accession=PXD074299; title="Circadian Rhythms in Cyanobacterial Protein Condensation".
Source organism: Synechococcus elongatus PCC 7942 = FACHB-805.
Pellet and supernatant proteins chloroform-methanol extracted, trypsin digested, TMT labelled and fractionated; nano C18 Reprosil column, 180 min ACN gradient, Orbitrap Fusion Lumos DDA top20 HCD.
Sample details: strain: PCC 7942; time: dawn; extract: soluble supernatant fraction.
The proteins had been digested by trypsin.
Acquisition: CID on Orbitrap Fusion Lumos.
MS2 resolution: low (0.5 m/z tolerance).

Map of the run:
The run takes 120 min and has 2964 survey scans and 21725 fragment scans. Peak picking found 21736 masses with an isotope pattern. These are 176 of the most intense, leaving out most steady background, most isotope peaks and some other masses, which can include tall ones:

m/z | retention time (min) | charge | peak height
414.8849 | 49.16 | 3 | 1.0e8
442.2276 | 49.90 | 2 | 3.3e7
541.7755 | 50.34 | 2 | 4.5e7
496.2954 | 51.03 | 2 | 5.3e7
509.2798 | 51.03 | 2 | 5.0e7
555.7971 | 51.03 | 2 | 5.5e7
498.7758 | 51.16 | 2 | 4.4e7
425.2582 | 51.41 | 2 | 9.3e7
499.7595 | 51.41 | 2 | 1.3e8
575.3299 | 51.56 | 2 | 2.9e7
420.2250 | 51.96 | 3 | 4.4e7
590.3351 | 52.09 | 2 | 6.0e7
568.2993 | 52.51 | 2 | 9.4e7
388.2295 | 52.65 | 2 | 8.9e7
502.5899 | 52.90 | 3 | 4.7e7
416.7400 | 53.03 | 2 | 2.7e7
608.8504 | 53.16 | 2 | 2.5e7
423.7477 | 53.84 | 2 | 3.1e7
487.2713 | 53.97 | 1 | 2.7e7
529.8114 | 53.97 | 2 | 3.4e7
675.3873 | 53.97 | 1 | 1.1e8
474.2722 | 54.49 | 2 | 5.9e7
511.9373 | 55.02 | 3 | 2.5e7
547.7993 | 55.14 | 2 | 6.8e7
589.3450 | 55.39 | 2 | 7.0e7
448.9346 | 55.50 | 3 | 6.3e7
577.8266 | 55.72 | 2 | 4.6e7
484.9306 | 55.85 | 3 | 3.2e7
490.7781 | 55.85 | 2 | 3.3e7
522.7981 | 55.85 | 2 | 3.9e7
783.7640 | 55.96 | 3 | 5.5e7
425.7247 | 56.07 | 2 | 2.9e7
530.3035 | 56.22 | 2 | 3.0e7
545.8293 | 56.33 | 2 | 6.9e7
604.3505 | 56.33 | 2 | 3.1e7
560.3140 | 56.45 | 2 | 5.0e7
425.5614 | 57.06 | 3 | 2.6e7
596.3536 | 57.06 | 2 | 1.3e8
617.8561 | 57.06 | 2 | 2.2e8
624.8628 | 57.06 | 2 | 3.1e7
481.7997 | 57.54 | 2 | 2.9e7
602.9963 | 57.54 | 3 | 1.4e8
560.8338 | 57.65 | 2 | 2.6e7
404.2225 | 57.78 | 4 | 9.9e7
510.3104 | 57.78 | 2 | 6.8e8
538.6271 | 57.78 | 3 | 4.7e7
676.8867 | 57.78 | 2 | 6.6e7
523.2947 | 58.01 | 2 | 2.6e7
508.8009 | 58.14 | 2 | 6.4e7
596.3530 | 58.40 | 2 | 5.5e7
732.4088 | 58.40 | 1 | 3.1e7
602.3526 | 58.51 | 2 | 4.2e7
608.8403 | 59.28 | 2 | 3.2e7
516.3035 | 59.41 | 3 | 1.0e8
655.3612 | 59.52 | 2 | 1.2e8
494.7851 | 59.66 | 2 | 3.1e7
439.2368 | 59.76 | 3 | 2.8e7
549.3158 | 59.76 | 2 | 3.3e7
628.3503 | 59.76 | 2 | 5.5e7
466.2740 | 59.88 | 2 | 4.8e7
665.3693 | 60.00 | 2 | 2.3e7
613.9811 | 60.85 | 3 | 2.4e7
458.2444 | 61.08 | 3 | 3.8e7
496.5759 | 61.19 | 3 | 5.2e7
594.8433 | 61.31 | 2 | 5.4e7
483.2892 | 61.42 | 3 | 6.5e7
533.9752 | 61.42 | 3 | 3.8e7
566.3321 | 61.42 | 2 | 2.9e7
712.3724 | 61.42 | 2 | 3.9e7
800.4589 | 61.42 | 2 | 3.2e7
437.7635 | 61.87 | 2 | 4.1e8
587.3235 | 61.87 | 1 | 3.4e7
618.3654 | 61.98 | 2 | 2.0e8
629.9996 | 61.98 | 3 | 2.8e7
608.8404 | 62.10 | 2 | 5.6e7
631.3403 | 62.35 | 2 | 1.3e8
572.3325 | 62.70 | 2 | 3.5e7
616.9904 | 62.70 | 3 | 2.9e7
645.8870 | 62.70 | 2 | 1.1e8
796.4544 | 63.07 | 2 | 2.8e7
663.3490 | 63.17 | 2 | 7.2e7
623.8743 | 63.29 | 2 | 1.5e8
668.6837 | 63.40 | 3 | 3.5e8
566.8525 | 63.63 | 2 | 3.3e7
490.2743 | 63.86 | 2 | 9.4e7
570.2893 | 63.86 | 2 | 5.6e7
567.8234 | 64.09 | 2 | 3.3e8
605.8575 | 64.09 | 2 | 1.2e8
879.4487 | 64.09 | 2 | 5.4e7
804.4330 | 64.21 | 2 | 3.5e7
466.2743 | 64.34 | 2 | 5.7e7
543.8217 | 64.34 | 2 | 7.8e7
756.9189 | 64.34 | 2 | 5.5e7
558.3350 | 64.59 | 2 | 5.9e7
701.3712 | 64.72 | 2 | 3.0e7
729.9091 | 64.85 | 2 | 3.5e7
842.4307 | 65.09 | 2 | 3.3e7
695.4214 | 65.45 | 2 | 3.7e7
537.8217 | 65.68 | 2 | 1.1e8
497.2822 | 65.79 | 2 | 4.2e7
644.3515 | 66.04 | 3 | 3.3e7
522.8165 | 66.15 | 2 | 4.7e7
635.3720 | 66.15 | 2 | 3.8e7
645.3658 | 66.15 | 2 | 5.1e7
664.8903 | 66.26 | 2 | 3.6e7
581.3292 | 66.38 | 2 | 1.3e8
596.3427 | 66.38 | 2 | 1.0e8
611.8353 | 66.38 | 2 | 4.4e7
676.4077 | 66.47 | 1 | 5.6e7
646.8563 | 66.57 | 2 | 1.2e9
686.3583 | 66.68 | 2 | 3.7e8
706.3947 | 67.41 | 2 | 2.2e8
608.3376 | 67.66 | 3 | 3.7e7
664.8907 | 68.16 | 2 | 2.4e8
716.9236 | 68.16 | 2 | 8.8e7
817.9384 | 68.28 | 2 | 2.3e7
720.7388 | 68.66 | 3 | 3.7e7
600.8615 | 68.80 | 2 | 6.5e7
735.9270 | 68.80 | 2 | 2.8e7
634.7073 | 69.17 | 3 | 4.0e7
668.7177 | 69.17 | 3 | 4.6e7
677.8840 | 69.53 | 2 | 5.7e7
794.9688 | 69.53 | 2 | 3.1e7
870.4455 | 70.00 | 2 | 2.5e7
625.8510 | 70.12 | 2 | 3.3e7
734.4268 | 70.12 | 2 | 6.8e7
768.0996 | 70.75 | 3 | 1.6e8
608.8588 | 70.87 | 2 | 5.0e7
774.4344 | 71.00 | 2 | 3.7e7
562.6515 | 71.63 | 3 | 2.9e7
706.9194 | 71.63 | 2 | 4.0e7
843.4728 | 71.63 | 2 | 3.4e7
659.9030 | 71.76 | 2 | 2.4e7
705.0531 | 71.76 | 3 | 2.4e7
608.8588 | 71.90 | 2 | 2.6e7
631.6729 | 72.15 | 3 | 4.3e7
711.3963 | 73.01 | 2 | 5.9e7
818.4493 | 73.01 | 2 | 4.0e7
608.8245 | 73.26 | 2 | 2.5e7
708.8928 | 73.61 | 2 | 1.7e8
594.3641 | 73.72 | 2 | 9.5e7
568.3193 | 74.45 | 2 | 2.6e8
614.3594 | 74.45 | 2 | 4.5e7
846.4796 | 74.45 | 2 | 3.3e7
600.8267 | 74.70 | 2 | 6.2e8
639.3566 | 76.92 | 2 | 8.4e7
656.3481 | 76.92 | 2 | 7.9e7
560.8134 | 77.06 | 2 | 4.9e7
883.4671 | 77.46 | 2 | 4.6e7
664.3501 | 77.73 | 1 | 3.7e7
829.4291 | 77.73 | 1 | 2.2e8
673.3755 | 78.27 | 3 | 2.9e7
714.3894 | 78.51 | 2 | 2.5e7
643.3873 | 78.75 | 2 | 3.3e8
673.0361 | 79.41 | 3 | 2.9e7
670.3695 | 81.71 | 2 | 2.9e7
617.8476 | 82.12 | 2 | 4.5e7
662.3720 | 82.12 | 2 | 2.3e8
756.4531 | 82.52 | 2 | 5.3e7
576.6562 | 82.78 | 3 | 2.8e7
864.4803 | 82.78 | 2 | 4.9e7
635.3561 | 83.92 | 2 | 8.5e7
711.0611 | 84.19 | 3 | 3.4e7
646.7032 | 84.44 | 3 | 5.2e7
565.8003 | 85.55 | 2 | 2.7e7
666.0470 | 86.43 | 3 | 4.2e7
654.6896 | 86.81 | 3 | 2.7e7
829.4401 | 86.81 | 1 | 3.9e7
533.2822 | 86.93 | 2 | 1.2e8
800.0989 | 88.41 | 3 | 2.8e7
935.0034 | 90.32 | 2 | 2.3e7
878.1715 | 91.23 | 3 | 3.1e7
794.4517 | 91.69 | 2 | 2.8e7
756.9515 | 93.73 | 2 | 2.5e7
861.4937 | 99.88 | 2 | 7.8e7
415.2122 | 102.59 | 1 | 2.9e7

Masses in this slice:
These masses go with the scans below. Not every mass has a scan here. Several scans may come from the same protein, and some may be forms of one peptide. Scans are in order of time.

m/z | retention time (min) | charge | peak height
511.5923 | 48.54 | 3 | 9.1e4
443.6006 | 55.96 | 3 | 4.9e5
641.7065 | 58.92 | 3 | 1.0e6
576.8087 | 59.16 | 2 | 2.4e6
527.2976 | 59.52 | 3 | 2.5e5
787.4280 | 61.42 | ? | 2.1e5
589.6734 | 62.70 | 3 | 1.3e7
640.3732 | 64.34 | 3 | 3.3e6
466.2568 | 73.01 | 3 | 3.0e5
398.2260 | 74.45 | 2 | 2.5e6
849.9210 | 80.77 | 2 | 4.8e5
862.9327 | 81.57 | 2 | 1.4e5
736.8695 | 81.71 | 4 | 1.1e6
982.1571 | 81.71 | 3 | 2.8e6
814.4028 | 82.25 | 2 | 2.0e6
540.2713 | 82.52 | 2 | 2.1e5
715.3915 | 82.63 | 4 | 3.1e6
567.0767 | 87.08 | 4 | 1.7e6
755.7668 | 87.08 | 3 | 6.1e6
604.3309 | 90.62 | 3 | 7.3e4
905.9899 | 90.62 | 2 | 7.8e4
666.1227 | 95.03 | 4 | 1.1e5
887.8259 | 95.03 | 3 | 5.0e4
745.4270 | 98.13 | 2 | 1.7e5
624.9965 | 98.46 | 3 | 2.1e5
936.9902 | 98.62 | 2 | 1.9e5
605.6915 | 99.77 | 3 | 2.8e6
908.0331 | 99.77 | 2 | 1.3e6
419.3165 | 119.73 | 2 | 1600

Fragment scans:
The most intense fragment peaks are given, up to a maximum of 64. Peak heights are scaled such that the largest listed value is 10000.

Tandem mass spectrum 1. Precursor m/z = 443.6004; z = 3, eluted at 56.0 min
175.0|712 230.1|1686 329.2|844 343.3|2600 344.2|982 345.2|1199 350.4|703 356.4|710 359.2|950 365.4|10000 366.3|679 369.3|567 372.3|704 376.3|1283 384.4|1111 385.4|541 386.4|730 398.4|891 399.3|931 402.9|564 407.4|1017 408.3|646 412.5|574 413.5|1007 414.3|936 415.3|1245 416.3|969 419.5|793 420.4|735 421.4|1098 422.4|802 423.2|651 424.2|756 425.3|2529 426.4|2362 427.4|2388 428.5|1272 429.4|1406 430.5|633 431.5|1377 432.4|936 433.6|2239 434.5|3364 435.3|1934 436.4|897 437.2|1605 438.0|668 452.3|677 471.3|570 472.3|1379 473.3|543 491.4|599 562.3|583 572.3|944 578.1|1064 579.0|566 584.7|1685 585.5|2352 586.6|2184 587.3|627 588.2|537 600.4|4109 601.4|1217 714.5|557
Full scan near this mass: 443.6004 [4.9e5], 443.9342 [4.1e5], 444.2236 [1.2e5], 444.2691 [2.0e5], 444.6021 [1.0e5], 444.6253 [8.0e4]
Identified fragments: 175.0 is y1; 345.2 is y3; 578.1 is b8^2; 587.3 is y5
Best hit: (tmt)-NLEREIGLR
Assignment confidence: 45%
From: GTPase HflX (hflX, Q31KE1), if the peptide is right

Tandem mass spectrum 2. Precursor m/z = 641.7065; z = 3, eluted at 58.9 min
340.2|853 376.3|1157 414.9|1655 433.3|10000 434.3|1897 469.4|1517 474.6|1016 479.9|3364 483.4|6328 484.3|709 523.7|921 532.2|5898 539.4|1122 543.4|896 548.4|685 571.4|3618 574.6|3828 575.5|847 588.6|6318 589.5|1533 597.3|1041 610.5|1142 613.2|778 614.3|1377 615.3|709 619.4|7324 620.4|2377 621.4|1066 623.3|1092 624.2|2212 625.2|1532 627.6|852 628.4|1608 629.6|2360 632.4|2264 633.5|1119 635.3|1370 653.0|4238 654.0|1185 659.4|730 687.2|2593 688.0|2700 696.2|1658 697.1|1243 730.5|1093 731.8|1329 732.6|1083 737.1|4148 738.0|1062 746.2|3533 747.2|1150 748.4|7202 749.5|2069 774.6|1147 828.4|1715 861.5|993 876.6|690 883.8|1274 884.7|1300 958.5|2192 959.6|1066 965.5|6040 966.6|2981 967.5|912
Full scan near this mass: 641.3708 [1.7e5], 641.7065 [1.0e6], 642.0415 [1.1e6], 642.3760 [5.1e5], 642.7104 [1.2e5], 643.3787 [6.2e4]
Identified fragments: 376.3 is y1; 414.9 is b5^2; 433.3 is y2; 434.3 is y2 M+1; 479.9 is y7^2; 483.4 is b6^2; 532.2 is y3 or b7^2; 548.4 is y8^2; 588.6 is b8^2; 613.2 is y9^2; 619.4 is y4; 620.4 is y4 M+1; 628.4 is b3; 653.0 is b9^2; 737.1 is b11-18^2; 746.2 is b11^2; 748.4 is y5; 749.5 is y5 M+1; 774.6 is b12^2; 828.4 is b5; 861.5 is y6; 958.5 is y7; 959.6 is y7 M+1; 965.5 is b6; 966.6 is b6 M+1
Best hit: (tmt)-RLEAEHPIESVGK(tmt)
Assignment confidence: 99%
From: Ketol-acid reductoisomerase (NADP(+)) (ilvC, Q31MY7)

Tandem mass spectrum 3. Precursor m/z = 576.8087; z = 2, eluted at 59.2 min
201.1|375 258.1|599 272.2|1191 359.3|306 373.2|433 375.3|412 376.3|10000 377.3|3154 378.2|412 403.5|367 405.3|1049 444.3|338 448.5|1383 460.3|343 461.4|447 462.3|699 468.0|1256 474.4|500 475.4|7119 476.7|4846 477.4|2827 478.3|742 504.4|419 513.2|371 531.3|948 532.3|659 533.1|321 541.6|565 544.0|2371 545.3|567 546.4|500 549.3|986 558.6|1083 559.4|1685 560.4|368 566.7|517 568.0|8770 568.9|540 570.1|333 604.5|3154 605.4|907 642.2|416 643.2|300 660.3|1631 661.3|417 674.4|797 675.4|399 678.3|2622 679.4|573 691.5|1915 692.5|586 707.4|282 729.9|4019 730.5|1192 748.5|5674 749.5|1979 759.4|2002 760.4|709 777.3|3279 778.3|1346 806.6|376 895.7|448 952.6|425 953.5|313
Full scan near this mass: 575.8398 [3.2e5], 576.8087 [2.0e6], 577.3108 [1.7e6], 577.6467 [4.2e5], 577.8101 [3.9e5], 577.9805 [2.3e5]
Identified fragments: 201.1 is b2; 258.1 is b3; 359.3 is y1-17; 376.3 is y1; 377.3 is y1 M+1; 405.3 is b4; 444.3 is b5-18; 448.5 is y6^2; 462.3 is b5; 468.0 is y7-18^2; 475.4 is y2; 476.7 is y7^2; 531.3 is b6-18; 549.3 is b6; 568.0 is precursor-18^2; 604.5 is y3; 605.4 is y3 M+1; 660.3 is b7-18; 661.3 is b7-18 M+1; 674.4 is y4-17; 675.4 is y4-17 M+1; 678.3 is b7; 679.4 is b7 M+1; 691.5 is y4; 692.5 is y4 M+1; 730.5 is y5-18; 748.5 is y5; 749.5 is y5 M+1; 759.4 is b8-18; 760.4 is b8-18 M+1; 777.3 is b8; 778.3 is b8 M+1; 895.7 is y6; 952.6 is y7; 953.5 is y7 M+1
Best hit: AEGFGSEVK(tmt)
Assignment confidence: 99%
From: Glutamyl-tRNA(Gln) amidotransferase subunit A (gatA, Q31LC2)

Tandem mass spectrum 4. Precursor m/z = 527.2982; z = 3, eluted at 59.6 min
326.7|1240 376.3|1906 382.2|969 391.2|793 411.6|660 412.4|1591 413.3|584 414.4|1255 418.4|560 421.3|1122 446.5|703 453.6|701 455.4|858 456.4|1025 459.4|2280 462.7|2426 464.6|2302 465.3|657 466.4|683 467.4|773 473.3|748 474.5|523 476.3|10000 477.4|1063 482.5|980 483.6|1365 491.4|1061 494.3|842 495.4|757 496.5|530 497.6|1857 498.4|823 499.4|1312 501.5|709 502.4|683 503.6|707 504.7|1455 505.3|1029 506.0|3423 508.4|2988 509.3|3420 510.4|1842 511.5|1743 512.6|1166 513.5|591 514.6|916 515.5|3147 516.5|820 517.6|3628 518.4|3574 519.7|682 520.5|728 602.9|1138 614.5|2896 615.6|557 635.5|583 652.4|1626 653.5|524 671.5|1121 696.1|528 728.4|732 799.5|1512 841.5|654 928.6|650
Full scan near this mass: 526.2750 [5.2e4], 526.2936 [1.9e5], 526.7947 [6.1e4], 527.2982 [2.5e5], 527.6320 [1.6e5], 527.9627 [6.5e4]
Identified fragments: 326.7 is y3^2; 376.3 is y1; 455.4 is y5^2; 505.3 is y2-18; 515.5 is b3; 516.5 is b3 M+1; 602.9 is b9^2; 614.5 is b4; 615.6 is b4 M+1; 652.4 is y3; 671.5 is b5; 799.5 is b6; 928.6 is b7
Best hit: (tmt)-TAIVGQEEM(ox)K(tmt)
Assignment confidence: 98%
From: Mg-protoporphyrin IX chelatase (Synpcc7942_0583, Q31QQ4)

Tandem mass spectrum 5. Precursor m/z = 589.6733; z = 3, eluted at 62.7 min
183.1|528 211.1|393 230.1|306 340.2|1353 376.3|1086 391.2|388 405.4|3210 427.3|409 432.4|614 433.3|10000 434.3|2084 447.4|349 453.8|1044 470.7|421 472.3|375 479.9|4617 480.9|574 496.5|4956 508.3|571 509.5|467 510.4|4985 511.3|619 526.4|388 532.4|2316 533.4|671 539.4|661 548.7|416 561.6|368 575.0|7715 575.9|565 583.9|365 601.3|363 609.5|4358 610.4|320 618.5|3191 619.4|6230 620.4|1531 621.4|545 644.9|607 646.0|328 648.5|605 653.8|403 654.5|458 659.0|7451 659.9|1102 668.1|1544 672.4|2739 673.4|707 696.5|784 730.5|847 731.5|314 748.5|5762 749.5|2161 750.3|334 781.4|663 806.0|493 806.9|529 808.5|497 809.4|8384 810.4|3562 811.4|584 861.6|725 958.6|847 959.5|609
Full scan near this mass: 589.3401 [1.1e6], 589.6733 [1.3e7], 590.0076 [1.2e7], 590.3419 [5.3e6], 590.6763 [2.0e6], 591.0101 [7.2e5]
Relative to scan 2, this peptide measures about 156.10 Da lighter. Shared peaks include scan 2's y1, y2, y4, y5, y6, y7 and y7^2. Shifted by that mass, divided by the ion's charge: scan 2's b3 to 472.3 (b2 here), b5 to 672.4 (b4 here), b6 to 809.4 (b5 here), b6^2 to 405.4 (b5^2 here), b8^2 to 510.4 (b7^2 here).
Identified fragments: 376.3 is y1; 405.4 is b5^2; 433.3 is y2; 434.3 is y2 M+1; 453.8 is b6^2; 472.3 is b2; 479.9 is y7^2; 510.4 is b7^2; 532.4 is y3; 533.4 is y3 M+1; 575.0 is b8^2; 609.5 is b9-18^2; 618.5 is b9^2; 619.4 is y4; 620.4 is y4 M+1; 648.5 is y10^2; 654.5 is b4-18; 659.0 is b10-18^2; 668.1 is b10^2; 672.4 is b4; 673.4 is b4 M+1; 696.5 is b11^2; 730.5 is y5-18; 748.5 is y5; 749.5 is y5 M+1; 809.4 is b5; 810.4 is b5 M+1; 861.6 is y6; 958.6 is y7; 959.5 is y7 M+1
Best hit: (tmt)-LEAEHPIESVGK(tmt)
Assignment confidence: 99%
From: Ketol-acid reductoisomerase (NADP(+)) (ilvC, Q31MY7)

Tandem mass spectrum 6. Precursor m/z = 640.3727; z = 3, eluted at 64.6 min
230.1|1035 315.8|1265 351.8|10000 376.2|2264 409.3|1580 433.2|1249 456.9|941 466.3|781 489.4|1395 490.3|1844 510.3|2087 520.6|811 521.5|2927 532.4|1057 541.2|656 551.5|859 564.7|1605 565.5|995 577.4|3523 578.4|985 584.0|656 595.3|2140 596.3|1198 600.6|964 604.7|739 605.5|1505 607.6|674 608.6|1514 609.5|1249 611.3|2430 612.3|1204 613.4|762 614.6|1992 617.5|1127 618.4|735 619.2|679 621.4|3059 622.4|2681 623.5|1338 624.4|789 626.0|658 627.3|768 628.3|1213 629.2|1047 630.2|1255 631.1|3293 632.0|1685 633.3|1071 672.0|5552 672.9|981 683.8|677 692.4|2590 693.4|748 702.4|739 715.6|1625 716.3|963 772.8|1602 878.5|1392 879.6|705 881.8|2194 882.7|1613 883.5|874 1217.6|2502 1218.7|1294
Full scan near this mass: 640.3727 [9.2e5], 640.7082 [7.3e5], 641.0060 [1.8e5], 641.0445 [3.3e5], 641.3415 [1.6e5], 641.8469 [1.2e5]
Identified fragments: 351.8 is b2^2; 376.2 is y1; 433.2 is y2; 456.9 is b4^2; 490.3 is y3; 521.5 is b5^2; 577.4 is y4; 578.4 is y4 M+1; 605.5 is b7-18^2; 614.6 is b7^2; 672.0 is b8^2; 692.4 is y5; 693.4 is y5 M+1; 702.4 is b2; 715.6 is b9^2; 878.5 is y7; 879.6 is y7 M+1; 1217.6 is y10; 1218.7 is y10 M+1
Best hit: (tmt)-K(tmt)DPLESVDSGGK(tmt)
Assignment confidence: 99%
From: Mg-protoporphyrin IX chelatase (Synpcc7942_0583, Q31QQ4)

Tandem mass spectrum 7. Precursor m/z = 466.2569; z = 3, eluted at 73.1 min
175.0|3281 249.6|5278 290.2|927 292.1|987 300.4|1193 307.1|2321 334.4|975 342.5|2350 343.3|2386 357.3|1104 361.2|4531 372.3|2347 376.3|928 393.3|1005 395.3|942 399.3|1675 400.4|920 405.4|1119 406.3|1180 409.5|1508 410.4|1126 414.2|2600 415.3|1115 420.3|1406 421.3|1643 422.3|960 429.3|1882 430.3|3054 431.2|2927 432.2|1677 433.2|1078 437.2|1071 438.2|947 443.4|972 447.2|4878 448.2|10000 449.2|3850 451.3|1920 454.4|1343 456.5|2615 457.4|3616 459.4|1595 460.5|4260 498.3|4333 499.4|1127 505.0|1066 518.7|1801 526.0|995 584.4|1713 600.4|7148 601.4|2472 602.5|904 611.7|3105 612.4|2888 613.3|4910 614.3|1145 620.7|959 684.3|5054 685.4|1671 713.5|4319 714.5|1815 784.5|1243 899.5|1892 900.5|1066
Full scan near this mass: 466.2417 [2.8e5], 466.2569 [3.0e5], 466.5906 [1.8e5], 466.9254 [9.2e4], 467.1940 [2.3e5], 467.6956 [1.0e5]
Identified fragments: 175.0 is y1; 249.6 is y4^2; 290.2 is y2; 307.1 is y5^2; 343.3 is b1; 361.2 is y3; 399.3 is y7^2; 414.2 is b2; 460.5 is precursor-18^3; 498.3 is y4; 499.4 is y4 M+1; 600.4 is b3; 601.4 is b3 M+1; 611.7 is b9^2; 613.3 is y5; 614.3 is y5 M+1; 684.3 is y6; 685.4 is y6 M+1; 713.5 is b4; 714.5 is b4 M+1; 784.5 is b5; 899.5 is b6; 900.5 is b6 M+1
Best hit: (tmt)-LAWLADHADR
Assignment confidence: 99%
From: Phosphorylase kinase alpha subunit (Synpcc7942_1650, Q31MN9)

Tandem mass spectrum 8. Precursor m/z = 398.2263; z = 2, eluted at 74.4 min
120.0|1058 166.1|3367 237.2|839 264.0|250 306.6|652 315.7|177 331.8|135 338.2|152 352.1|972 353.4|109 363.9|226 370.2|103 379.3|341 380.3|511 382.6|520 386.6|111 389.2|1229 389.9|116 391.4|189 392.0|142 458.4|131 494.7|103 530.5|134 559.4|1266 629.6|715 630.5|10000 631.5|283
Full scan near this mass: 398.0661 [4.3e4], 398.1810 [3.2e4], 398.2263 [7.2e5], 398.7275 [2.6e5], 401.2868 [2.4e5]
Identified fragments: no assignments
Best hit: unidentified

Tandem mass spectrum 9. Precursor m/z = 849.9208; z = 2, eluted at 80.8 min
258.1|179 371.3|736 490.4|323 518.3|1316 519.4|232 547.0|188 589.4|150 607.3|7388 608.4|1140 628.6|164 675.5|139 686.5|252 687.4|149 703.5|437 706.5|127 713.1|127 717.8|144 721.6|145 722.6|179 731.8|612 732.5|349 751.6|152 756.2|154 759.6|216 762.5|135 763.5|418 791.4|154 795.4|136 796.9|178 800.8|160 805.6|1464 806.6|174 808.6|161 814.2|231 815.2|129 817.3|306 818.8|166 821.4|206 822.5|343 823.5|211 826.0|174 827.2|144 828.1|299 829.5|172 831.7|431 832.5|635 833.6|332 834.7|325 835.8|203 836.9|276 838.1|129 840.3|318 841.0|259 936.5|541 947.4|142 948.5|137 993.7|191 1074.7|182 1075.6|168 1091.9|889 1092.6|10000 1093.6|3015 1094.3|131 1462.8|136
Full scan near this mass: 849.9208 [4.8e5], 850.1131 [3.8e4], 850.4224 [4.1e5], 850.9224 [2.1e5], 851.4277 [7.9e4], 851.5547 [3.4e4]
Identified fragments: 607.3 is y5; 608.4 is y5 M+1; 763.5 is y7; 841.0 is precursor-18^2; 936.5 is b6; 1092.6 is b8; 1093.6 is b8 M+1
Best hit: (tmt)-TYEQGQGVPC(cam)LFA
Assignment confidence: 99%
From: Ketol-acid reductoisomerase (NADP(+)) (ilvC, Q31MY7)

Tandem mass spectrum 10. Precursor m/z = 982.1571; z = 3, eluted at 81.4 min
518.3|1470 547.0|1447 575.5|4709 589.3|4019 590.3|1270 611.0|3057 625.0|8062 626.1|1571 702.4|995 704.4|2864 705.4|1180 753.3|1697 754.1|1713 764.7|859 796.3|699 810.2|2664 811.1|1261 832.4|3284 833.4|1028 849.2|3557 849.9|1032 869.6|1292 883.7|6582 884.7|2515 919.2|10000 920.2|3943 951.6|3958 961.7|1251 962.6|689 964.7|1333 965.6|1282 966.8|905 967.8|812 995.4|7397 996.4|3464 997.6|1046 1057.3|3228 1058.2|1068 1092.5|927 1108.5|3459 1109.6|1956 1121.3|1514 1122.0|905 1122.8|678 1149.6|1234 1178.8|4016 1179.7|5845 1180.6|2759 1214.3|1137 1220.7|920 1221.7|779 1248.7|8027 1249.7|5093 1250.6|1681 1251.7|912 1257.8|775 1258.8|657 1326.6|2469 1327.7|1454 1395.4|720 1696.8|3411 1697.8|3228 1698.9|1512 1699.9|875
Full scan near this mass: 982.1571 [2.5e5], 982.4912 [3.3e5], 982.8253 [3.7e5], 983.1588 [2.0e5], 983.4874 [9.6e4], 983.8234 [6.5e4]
Identified fragments: 518.3 is y5; 547.0 is b7^2; 575.5 is b8^2; 589.3 is y6; 590.3 is y6 M+1; 625.0 is b9^2; 704.4 is y7; 705.4 is y7 M+1; 753.3 is b11^2; 810.2 is b12^2; 832.4 is y8; 833.4 is y8 M+1; 849.2 is y15^2; 883.7 is b13^2; 919.2 is b14^2; 964.7 is b6; 995.4 is y9; 996.4 is y9 M+1; 1057.3 is b16^2; 1092.5 is b7; 1108.5 is y10; 1109.6 is y10 M+1; 1121.3 is b17^2; 1149.6 is b8; 1178.8 is b18^2; 1179.7 is y11; 1180.6 is y11 M+1; 1214.3 is b19^2; 1220.7 is y22-18^2 or a9; 1248.7 is b9; 1249.7 is b9 M+1; 1257.8 is b20^2; 1326.6 is y12; 1696.8 is y15; 1697.8 is y15 M+1
Best hit: (tmt)-RTYEQGQGVPC(cam)LFAIYQDASGQAR
Assignment confidence: 99%
From: Ketol-acid reductoisomerase (NADP(+)) (ilvC, Q31MY7)

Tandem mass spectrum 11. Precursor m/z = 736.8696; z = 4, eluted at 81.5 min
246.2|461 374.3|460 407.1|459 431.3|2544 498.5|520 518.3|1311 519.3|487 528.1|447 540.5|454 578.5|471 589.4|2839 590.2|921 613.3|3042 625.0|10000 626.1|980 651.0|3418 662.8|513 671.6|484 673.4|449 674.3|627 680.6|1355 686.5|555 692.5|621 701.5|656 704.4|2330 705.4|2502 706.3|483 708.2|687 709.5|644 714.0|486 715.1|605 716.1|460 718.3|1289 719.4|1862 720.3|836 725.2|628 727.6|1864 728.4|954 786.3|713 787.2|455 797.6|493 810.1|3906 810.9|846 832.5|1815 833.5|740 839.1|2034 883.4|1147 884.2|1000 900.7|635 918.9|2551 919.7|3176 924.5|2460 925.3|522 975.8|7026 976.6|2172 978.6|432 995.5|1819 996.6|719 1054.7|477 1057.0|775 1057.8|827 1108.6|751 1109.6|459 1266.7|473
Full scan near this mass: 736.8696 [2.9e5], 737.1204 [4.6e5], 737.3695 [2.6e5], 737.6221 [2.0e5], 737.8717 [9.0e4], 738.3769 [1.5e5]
Same neutral mass as scan 10, at another charge and at about the same time. The peaks in common include that scan's b13^2, b16^2, y5, y6, y7, y8, y9 and y10.
Identified fragments: 246.2 is y2; 374.3 is y3; 431.3 is y4; 498.5 is y9^2; 518.3 is y5; 519.3 is y5 M+1; 589.4 is y6; 625.0 is b9^2; 673.4 is b10^2; 704.4 is y7; 810.1 is b12^2; 832.5 is y8; 833.5 is y8 M+1; 883.4 is b13^2; 975.8 is b15^2; 978.6 is y9-17; 995.5 is y9; 996.6 is y9 M+1; 1057.0 is b16^2; 1108.6 is y10; 1109.6 is y10 M+1
Best hit: (tmt)-RTYEQGQGVPC(cam)LFAIYQDASGQAR
Assignment confidence: 99%
From: Ketol-acid reductoisomerase (NADP(+)) (ilvC, Q31MY7)

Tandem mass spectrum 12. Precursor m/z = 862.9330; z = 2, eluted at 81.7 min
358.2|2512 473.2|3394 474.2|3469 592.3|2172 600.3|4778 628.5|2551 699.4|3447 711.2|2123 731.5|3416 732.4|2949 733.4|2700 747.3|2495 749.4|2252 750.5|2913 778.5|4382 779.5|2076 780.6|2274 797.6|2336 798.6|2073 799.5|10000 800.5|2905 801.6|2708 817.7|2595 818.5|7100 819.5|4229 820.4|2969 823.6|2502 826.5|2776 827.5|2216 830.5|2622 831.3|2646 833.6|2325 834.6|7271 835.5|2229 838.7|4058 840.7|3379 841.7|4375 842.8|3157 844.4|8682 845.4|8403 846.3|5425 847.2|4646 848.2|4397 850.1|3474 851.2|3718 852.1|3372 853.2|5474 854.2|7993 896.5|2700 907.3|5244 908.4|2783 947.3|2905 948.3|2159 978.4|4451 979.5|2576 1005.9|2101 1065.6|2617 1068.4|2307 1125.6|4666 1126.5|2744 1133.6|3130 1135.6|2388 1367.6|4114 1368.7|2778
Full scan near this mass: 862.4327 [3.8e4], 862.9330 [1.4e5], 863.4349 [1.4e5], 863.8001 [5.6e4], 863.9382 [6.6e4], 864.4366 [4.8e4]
Identified fragments: 358.2 is b1; 474.2 is y9^2; 592.3 is b3; 600.3 is y6; 747.3 is y7; 750.5 is a4; 778.5 is b4; 779.5 is b4 M+1; 818.5 is y8; 819.5 is y8 M+1; 854.2 is precursor-18^2; 907.3 is b5; 908.4 is b5 M+1; 947.3 is y9; 948.3 is y9 M+1; 978.4 is b6; 979.5 is b6 M+1; 1125.6 is b7; 1126.5 is b7 M+1; 1133.6 is y10; 1367.6 is y12; 1368.7 is y12 M+1
Best hit: (tmt)-QSFWEAFPAAEGR
Assignment confidence: 99%
From: Uncharacterized protein (Synpcc7942_0652, Q31QI5)

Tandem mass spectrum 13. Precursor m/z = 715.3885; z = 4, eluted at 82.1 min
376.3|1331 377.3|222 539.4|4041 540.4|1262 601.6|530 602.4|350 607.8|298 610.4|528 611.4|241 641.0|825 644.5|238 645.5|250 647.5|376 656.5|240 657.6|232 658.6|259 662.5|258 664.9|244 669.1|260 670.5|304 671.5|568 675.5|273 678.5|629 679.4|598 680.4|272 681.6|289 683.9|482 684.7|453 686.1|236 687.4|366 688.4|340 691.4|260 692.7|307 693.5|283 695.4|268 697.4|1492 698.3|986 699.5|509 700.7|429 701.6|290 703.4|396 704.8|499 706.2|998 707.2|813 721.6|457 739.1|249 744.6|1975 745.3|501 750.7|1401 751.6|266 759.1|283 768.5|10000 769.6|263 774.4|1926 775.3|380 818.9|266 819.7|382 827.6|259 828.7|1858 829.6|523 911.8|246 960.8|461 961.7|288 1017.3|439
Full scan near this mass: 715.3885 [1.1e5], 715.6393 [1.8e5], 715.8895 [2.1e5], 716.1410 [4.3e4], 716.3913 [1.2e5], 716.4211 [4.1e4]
Identified fragments: 376.3 is y1; 377.3 is y1 M+1; 539.4 is y2; 540.4 is y2 M+1; 610.4 is y3; 611.4 is y3 M+1; 641.0 is b15^3; 697.4 is y4; 744.6 is b18-18^3; 750.7 is b18^3; 768.5 is b19-18^3; 774.4 is b19^3 or y12-18^2
Best hit: (tmt)-ELAFEVHTHPTLSEVIESAYK(tmt)
Assignment confidence: 99%
From: Dihydrolipoyl dehydrogenase (Synpcc7942_1198, Q31NZ1)

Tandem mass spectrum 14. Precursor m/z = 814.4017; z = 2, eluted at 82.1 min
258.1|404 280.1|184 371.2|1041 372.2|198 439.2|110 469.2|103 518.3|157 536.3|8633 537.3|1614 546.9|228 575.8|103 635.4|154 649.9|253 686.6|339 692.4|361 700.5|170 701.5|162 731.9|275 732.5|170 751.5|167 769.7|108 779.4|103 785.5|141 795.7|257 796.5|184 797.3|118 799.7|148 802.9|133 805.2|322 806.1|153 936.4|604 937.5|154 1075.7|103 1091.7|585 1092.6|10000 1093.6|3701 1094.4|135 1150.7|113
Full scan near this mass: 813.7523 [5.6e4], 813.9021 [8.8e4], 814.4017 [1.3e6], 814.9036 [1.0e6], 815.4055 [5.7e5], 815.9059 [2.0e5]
Against scan 9, the neutral mass is about 71.04 Da lighter. The peaks in common include scan 9's b6 and b8. Shifted by that mass: that scan's y5 to 536.3 (y4 here), y7 to 692.4 (y6 here).
Identified fragments: 439.2 is y3; 536.3 is y4; 537.3 is y4 M+1; 635.4 is y5; 692.4 is y6; 936.4 is b6; 937.5 is b6 M+1; 1092.6 is b8; 1093.6 is b8 M+1
Best hit: (tmt)-TYEQGQGVPC(cam)LF
Assignment confidence: 90%
From: Ketol-acid reductoisomerase (NADP(+)) (ilvC, Q31MY7)

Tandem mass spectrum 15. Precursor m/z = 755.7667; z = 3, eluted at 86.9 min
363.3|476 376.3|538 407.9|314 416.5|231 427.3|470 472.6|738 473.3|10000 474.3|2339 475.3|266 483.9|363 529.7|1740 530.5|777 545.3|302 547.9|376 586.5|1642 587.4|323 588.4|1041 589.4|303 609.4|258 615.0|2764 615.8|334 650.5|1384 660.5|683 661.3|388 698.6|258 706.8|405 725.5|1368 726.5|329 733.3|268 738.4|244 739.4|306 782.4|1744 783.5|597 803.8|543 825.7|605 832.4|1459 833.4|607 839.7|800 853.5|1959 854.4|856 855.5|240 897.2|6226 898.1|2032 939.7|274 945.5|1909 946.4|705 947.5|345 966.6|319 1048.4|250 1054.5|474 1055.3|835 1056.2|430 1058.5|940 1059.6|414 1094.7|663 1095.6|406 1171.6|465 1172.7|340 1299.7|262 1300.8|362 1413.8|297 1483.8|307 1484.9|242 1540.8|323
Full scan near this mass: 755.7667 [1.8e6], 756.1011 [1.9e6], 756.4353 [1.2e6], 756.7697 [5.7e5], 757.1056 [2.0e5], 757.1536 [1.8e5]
Identified fragments: 363.3 is y4^2; 376.3 is y1; 427.3 is y6^2; 473.3 is y2; 474.3 is y2 M+1; 483.9 is y7^2; 545.3 is b3; 547.9 is y9^2; 586.5 is b9^2; 588.4 is y3; 589.4 is y3 M+1; 615.0 is b10^2; 650.5 is b11^2 or y17^3; 725.5 is y4; 726.5 is y4 M+1; 782.4 is y5; 783.5 is y5 M+1; 832.4 is b6; 833.4 is b6 M+1; 839.7 is b15^2; 853.5 is y6; 854.4 is y6 M+1; 897.2 is b16^2; 945.5 is b7 or b17^2; 1058.5 is b8; 1059.6 is b8 M+1; 1094.7 is y9; 1095.6 is y9 M+1; 1171.6 is b9; 1172.7 is b9 M+1; 1299.7 is b11; 1483.8 is b13; 1484.9 is b13 M+1; 1540.8 is b14
Best hit: (tmt)-SVEDTAILLGAIAGHDPK(tmt)
Assignment confidence: 99%
From: Glutamyl-tRNA(Gln) amidotransferase subunit A (gatA, Q31LC2)

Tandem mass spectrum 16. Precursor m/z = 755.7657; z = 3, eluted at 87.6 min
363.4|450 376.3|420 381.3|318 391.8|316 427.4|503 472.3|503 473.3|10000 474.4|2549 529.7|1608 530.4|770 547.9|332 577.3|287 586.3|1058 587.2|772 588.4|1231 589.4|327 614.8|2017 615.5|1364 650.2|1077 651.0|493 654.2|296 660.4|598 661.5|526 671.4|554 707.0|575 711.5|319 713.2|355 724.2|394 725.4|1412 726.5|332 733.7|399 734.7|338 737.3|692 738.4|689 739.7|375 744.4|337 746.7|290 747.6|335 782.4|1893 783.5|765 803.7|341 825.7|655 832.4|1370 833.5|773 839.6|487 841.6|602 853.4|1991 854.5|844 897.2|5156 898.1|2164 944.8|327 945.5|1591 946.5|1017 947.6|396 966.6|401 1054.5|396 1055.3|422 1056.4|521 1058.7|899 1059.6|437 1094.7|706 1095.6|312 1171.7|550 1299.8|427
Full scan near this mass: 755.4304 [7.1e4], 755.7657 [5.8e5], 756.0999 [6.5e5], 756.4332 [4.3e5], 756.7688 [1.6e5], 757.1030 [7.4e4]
The same precursor as scan 15. Recurring here: scan 15's y1, y2, y3, y4, y5, y6, y9 and y9^2.
Identified fragments: 376.3 is y1; 391.8 is y5^2; 473.3 is y2; 474.4 is y2 M+1; 547.9 is y9^2; 586.3 is b9^2; 588.4 is y3; 589.4 is y3 M+1; 614.8 is b10^2; 660.4 is b4; 707.0 is b12^2; 725.4 is y4; 726.5 is y4 M+1; 782.4 is y5; 783.5 is y5 M+1; 803.7 is y14^2; 832.4 is b6; 833.5 is b6 M+1; 839.6 is b15^2; 853.4 is y6; 854.5 is y6 M+1; 897.2 is b16^2; 945.5 is b7 or b17^2; 966.6 is y7; 1058.7 is b8; 1059.6 is b8 M+1; 1094.7 is y9; 1095.6 is y9 M+1; 1171.7 is b9; 1299.8 is b11
Best hit: (tmt)-SVEDTAILLGAIAGHDPK(tmt)
Assignment confidence: 99%
From: Glutamyl-tRNA(Gln) amidotransferase subunit A (gatA, Q31LC2)

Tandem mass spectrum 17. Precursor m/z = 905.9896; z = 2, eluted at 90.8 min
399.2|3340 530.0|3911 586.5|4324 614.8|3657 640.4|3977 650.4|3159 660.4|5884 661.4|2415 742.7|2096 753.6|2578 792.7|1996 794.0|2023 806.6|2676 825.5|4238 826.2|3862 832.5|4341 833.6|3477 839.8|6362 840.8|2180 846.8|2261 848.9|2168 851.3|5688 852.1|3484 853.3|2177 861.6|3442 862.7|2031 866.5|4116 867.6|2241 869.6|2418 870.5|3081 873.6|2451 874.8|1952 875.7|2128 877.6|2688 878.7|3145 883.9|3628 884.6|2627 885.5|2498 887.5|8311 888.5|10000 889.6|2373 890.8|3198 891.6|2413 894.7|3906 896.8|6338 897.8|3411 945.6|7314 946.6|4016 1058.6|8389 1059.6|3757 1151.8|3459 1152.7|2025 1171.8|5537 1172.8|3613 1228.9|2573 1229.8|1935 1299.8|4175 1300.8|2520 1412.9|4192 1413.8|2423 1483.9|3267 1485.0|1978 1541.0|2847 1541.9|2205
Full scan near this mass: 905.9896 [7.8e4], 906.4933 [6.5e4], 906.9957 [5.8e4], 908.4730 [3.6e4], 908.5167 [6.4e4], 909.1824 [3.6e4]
Against scan 16, the neutral mass is about 454.31 Da lighter. Shared peaks include that scan's b4, b6, b8, b9, b11 and b15^2. Shifted by that mass: scan 16's y6 to 399.2 (y4 here), y9 to 640.4 (y7 here).
Identified fragments: 399.2 is y4; 640.4 is y7; 660.4 is b4; 661.4 is b4 M+1; 753.6 is y8; 832.5 is b6; 839.8 is b15^2; 866.5 is y9; 867.6 is y9 M+1; 896.8 is precursor-18^2; 945.6 is b7; 946.6 is b7 M+1; 1058.6 is b8; 1059.6 is b8 M+1; 1151.8 is y12; 1152.7 is y12 M+1; 1171.8 is b9; 1172.8 is b9 M+1; 1299.8 is b11; 1300.8 is b11 M+1; 1412.9 is b12; 1413.8 is b12 M+1; 1483.9 is b13; 1485.0 is b13 M+1; 1541.0 is b14; 1541.9 is b14 M+1
Best hit: (tmt)-SVEDTAILLGAIAGHD
Assignment confidence: 99%
From: Glutamyl-tRNA(Gln) amidotransferase subunit A (gatA, Q31LC2)

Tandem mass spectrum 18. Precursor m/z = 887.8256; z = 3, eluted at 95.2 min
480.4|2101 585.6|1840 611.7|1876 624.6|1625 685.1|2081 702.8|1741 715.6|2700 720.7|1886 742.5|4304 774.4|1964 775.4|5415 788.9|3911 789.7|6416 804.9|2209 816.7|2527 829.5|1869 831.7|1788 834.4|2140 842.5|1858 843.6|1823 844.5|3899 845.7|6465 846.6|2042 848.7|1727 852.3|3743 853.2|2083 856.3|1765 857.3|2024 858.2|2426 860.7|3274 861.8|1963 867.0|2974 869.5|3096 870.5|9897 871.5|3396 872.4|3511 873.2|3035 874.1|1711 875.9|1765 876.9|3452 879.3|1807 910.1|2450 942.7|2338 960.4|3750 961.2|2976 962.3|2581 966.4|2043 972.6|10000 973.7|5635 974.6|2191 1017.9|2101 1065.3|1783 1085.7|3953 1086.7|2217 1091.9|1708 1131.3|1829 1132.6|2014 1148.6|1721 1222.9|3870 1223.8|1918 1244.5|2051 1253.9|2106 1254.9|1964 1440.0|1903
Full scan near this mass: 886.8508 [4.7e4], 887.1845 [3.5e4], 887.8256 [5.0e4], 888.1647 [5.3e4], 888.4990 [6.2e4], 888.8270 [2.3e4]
Identified fragments: 480.4 is b2; 585.6 is b8^2; 685.1 is b10^2; 715.6 is y6; 720.7 is b11^2; 742.5 is b4; 788.9 is b12^2; 829.5 is b5; 844.5 is y7; 845.7 is b13^2; 860.7 is y15^2; 942.7 is b6; 960.4 is y17^2; 972.6 is y8; 973.7 is y8 M+1; 1017.9 is b16^2 or y18^2; 1065.3 is b17-18^2; 1085.7 is y9; 1086.7 is y9 M+1; 1091.9 is y19^2; 1131.3 is b18^2; 1222.9 is y10; 1244.5 is b20^2
Best hit: (tmt)-HIFDSLLNAQAHIQESLNILR
Assignment confidence: 99%
From: thioredoxin-dependent peroxiredoxin (Synpcc7942_1942, Q31LU7)

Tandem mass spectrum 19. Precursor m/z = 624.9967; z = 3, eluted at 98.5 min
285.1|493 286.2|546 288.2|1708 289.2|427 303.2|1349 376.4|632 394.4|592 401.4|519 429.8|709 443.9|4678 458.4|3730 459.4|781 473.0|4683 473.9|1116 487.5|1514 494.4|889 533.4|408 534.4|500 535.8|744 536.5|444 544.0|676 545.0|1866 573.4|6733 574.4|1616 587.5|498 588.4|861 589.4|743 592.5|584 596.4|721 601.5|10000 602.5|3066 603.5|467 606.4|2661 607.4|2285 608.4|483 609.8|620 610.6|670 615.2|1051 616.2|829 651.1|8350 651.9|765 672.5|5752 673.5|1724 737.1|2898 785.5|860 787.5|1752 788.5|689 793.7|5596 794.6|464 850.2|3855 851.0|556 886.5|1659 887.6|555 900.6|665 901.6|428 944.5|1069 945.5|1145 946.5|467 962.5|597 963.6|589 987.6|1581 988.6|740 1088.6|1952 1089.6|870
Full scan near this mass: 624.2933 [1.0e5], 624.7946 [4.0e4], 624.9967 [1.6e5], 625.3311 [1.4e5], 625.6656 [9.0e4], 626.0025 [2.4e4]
Identified fragments: 288.2 is y2; 401.4 is y3; 443.9 is b5^2; 458.4 is y4; 459.4 is y4 M+1; 487.5 is b6^2; 494.4 is y9^2; 544.0 is y10^2; 545.0 is b7^2; 573.4 is y5; 574.4 is y5 M+1; 596.4 is a3; 601.5 is b8^2; 606.4 is b3-18; 651.1 is b9^2; 672.5 is y6; 673.5 is y6 M+1; 737.1 is b11^2; 785.5 is y7; 787.5 is b4; 788.5 is b4 M+1; 793.7 is b12^2; 850.2 is b13^2; 886.5 is b5; 887.6 is b5 M+1; 900.6 is y8; 901.6 is y8 M+1; 987.6 is y9; 988.6 is y9 M+1; 1088.6 is b7; 1089.6 is b7 M+1
Best hit: (tmt)-SFC(cam)YVSDLVDGLIR
Assignment confidence: 99%
From: UDP-glucuronate decarboxylase (Synpcc7942_1149, Q31P40)

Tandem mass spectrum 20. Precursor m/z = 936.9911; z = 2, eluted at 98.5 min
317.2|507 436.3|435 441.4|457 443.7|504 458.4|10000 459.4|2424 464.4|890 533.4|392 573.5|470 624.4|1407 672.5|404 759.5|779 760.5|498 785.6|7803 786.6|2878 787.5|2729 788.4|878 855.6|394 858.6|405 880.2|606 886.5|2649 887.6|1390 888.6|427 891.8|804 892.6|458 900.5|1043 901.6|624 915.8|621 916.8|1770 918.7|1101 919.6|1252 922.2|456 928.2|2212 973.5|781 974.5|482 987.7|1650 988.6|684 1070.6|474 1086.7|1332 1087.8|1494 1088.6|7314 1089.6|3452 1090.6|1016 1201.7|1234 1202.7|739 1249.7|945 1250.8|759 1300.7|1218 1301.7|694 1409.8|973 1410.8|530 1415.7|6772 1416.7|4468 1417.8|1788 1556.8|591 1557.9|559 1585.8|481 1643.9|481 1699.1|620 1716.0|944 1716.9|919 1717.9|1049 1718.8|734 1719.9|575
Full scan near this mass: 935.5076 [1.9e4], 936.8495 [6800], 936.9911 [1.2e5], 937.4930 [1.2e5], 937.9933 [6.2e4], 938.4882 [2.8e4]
The same neutral mass as scan 19, in a different charge state and at about the same time. The peaks in common include that scan's b5, b7, y4, y5, y6, y7, y8 and y9.
Identified fragments: 317.2 is b1; 436.3 is a2; 441.4 is y4-17; 458.4 is y4; 459.4 is y4 M+1; 464.4 is b2; 573.5 is y5; 624.4 is b3; 672.5 is y6; 759.5 is a4; 785.6 is y7; 786.6 is y7 M+1; 858.6 is a5; 886.5 is b5; 887.6 is b5 M+1; 900.5 is y8; 901.6 is y8 M+1; 928.2 is precursor-18^2; 973.5 is b6; 974.5 is b6 M+1; 987.7 is y9; 988.6 is y9 M+1; 1070.6 is b7-18; 1086.7 is y10; 1088.6 is b7; 1089.6 is b7 M+1; 1201.7 is b8; 1202.7 is b8 M+1; 1249.7 is y11; 1250.8 is y11 M+1; 1300.7 is b9; 1301.7 is b9 M+1; 1409.8 is y12; 1410.8 is y12 M+1; 1415.7 is b10; 1416.7 is b10 M+1; 1556.8 is y13; 1585.8 is b12; 1699.1 is b13
Best hit: (tmt)-SFC(cam)YVSDLVDGLIR
Assignment confidence: 99%
From: UDP-glucuronate decarboxylase (Synpcc7942_1149, Q31P40)

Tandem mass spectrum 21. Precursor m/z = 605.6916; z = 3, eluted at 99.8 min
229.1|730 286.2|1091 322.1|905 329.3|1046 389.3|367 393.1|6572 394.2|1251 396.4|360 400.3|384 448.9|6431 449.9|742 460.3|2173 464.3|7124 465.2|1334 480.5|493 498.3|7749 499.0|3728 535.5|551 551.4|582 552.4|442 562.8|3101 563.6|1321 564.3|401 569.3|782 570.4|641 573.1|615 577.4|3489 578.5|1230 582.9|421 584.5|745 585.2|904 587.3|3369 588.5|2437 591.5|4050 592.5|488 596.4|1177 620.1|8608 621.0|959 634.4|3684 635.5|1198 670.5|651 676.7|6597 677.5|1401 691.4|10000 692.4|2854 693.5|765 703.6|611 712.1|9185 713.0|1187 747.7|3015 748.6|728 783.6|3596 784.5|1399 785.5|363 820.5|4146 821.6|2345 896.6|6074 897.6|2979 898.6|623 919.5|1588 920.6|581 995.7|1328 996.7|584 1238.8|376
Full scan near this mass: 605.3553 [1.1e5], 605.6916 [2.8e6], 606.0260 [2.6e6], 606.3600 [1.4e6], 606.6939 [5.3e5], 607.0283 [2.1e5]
Identified fragments: 322.1 is y2; 393.1 is y3; 394.2 is y3 M+1; 460.3 is y9^2; 464.3 is y4; 465.2 is y4 M+1; 498.3 is b7^2; 562.8 is b8^2; 577.4 is y5; 578.5 is y5 M+1; 591.5 is b9^2; 620.1 is b10^2; 634.4 is y6; 635.5 is y6 M+1; 670.5 is b4; 676.7 is b11^2; 691.4 is y7; 692.4 is y7 M+1; 712.1 is b12^2; 747.7 is b13^2; 783.6 is b5; 784.5 is b5 M+1; 820.5 is y8; 821.6 is y8 M+1; 896.6 is b6; 897.6 is b6 M+1; 919.5 is y9; 920.6 is y9 M+1; 995.7 is b7; 996.7 is b7 M+1; 1238.8 is b10
Best hit: (tmt)-LIVDLIVEGGLAAM(ox)R
Assignment confidence: 99%
From: Ketol-acid reductoisomerase (NADP(+)) (ilvC, Q31MY7)

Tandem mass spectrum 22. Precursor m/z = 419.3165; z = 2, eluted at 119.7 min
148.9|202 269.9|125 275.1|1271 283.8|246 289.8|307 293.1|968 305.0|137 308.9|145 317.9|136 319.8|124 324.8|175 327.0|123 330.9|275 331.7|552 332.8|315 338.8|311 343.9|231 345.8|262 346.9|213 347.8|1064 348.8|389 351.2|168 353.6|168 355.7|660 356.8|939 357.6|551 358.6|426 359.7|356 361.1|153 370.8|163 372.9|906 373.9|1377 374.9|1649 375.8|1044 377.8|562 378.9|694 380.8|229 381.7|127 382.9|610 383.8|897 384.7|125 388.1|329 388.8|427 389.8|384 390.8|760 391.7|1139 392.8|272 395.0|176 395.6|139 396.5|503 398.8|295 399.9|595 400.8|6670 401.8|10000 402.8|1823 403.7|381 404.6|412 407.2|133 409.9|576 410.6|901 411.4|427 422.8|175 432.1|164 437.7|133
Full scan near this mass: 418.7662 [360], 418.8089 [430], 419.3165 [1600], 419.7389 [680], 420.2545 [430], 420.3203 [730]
Identified fragments: no assignments
Best hit: not identified

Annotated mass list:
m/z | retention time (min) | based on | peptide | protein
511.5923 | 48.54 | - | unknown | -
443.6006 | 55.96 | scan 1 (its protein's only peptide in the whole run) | (tmt)-NLEREIGLR (only a guess) | hflX, if the peptide is right (rests on one peptide)
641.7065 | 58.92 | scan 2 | (tmt)-RLEAEHPIESVGK(tmt) | ilvC
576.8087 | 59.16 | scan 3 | AEGFGSEVK(tmt) | gatA
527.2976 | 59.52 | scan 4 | (tmt)-TAIVGQEEM(ox)K(tmt) | Mg-protoporphyrin IX chelatase (Q31QQ4)
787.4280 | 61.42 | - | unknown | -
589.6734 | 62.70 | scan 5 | (tmt)-LEAEHPIESVGK(tmt) | ilvC
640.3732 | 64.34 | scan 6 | (tmt)-K(tmt)DPLESVDSGGK(tmt) | Mg-protoporphyrin IX chelatase (Q31QQ4)
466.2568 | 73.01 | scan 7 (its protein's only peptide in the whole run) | (tmt)-LAWLADHADR | Phosphorylase kinase alpha subunit (Q31MN9) (rests on one peptide)
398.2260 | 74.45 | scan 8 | unknown | -
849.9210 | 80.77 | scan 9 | (tmt)-TYEQGQGVPC(cam)LFA | ilvC
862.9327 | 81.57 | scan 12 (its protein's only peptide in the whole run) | (tmt)-QSFWEAFPAAEGR | Uncharacterized protein (Q31QI5) (rests on one peptide)
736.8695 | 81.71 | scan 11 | (tmt)-RTYEQGQGVPC(cam)LFAIYQDASGQAR | ilvC
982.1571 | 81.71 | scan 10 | (tmt)-RTYEQGQGVPC(cam)LFAIYQDASGQAR | ilvC
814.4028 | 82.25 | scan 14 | (tmt)-TYEQGQGVPC(cam)LF | ilvC
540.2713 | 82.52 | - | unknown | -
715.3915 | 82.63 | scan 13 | (tmt)-ELAFEVHTHPTLSEVIESAYK(tmt) | Dihydrolipoyl dehydrogenase (Q31NZ1)
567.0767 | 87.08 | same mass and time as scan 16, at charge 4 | (tmt)-SVEDTAILLGAIAGHDPK(tmt) | gatA
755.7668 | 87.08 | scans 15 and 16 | (tmt)-SVEDTAILLGAIAGHDPK(tmt) | gatA
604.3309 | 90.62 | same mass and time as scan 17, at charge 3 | (tmt)-SVEDTAILLGAIAGHD | gatA
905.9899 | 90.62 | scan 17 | (tmt)-SVEDTAILLGAIAGHD | gatA
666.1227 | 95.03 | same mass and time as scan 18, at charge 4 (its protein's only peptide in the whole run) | (tmt)-HIFDSLLNAQAHIQESLNILR | thioredoxin-dependent peroxiredoxin (Q31LU7) (rests on one peptide)
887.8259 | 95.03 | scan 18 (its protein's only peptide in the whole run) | (tmt)-HIFDSLLNAQAHIQESLNILR | thioredoxin-dependent peroxiredoxin (Q31LU7) (rests on one peptide)
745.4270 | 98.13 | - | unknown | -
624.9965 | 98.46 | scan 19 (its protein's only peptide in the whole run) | (tmt)-SFC(cam)YVSDLVDGLIR | UDP-glucuronate decarboxylase (Q31P40) (rests on one peptide)
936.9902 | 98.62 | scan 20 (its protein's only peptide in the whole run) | (tmt)-SFC(cam)YVSDLVDGLIR | UDP-glucuronate decarboxylase (Q31P40) (rests on one peptide)
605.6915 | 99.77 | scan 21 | (tmt)-LIVDLIVEGGLAAM(ox)R | ilvC
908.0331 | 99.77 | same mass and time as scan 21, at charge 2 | (tmt)-LIVDLIVEGGLAAM(ox)R | ilvC
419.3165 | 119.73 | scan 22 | unknown | -

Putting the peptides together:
- Scans 2, 5, 9, 10, 11, 14 and 21: 6 peptides of Ketol-acid reductoisomerase (NADP(+)) (ilvC, Q31MY7). These scans cover residues 139-162, 234-248 and 307-319 of its 330 residues.
- Scans 3, 15, 16 and 17: 3 peptides of Glutamyl-tRNA(Gln) amidotransferase subunit A (gatA, Q31LC2). These scans cover residues 215-232 and 341-349 of its 479 residues.
- Scans 4 and 6: 2 peptides of Mg-protoporphyrin IX chelatase (Synpcc7942_0583, Q31QQ4). These scans cover residues 17-26 and 329-340 of its 364 residues.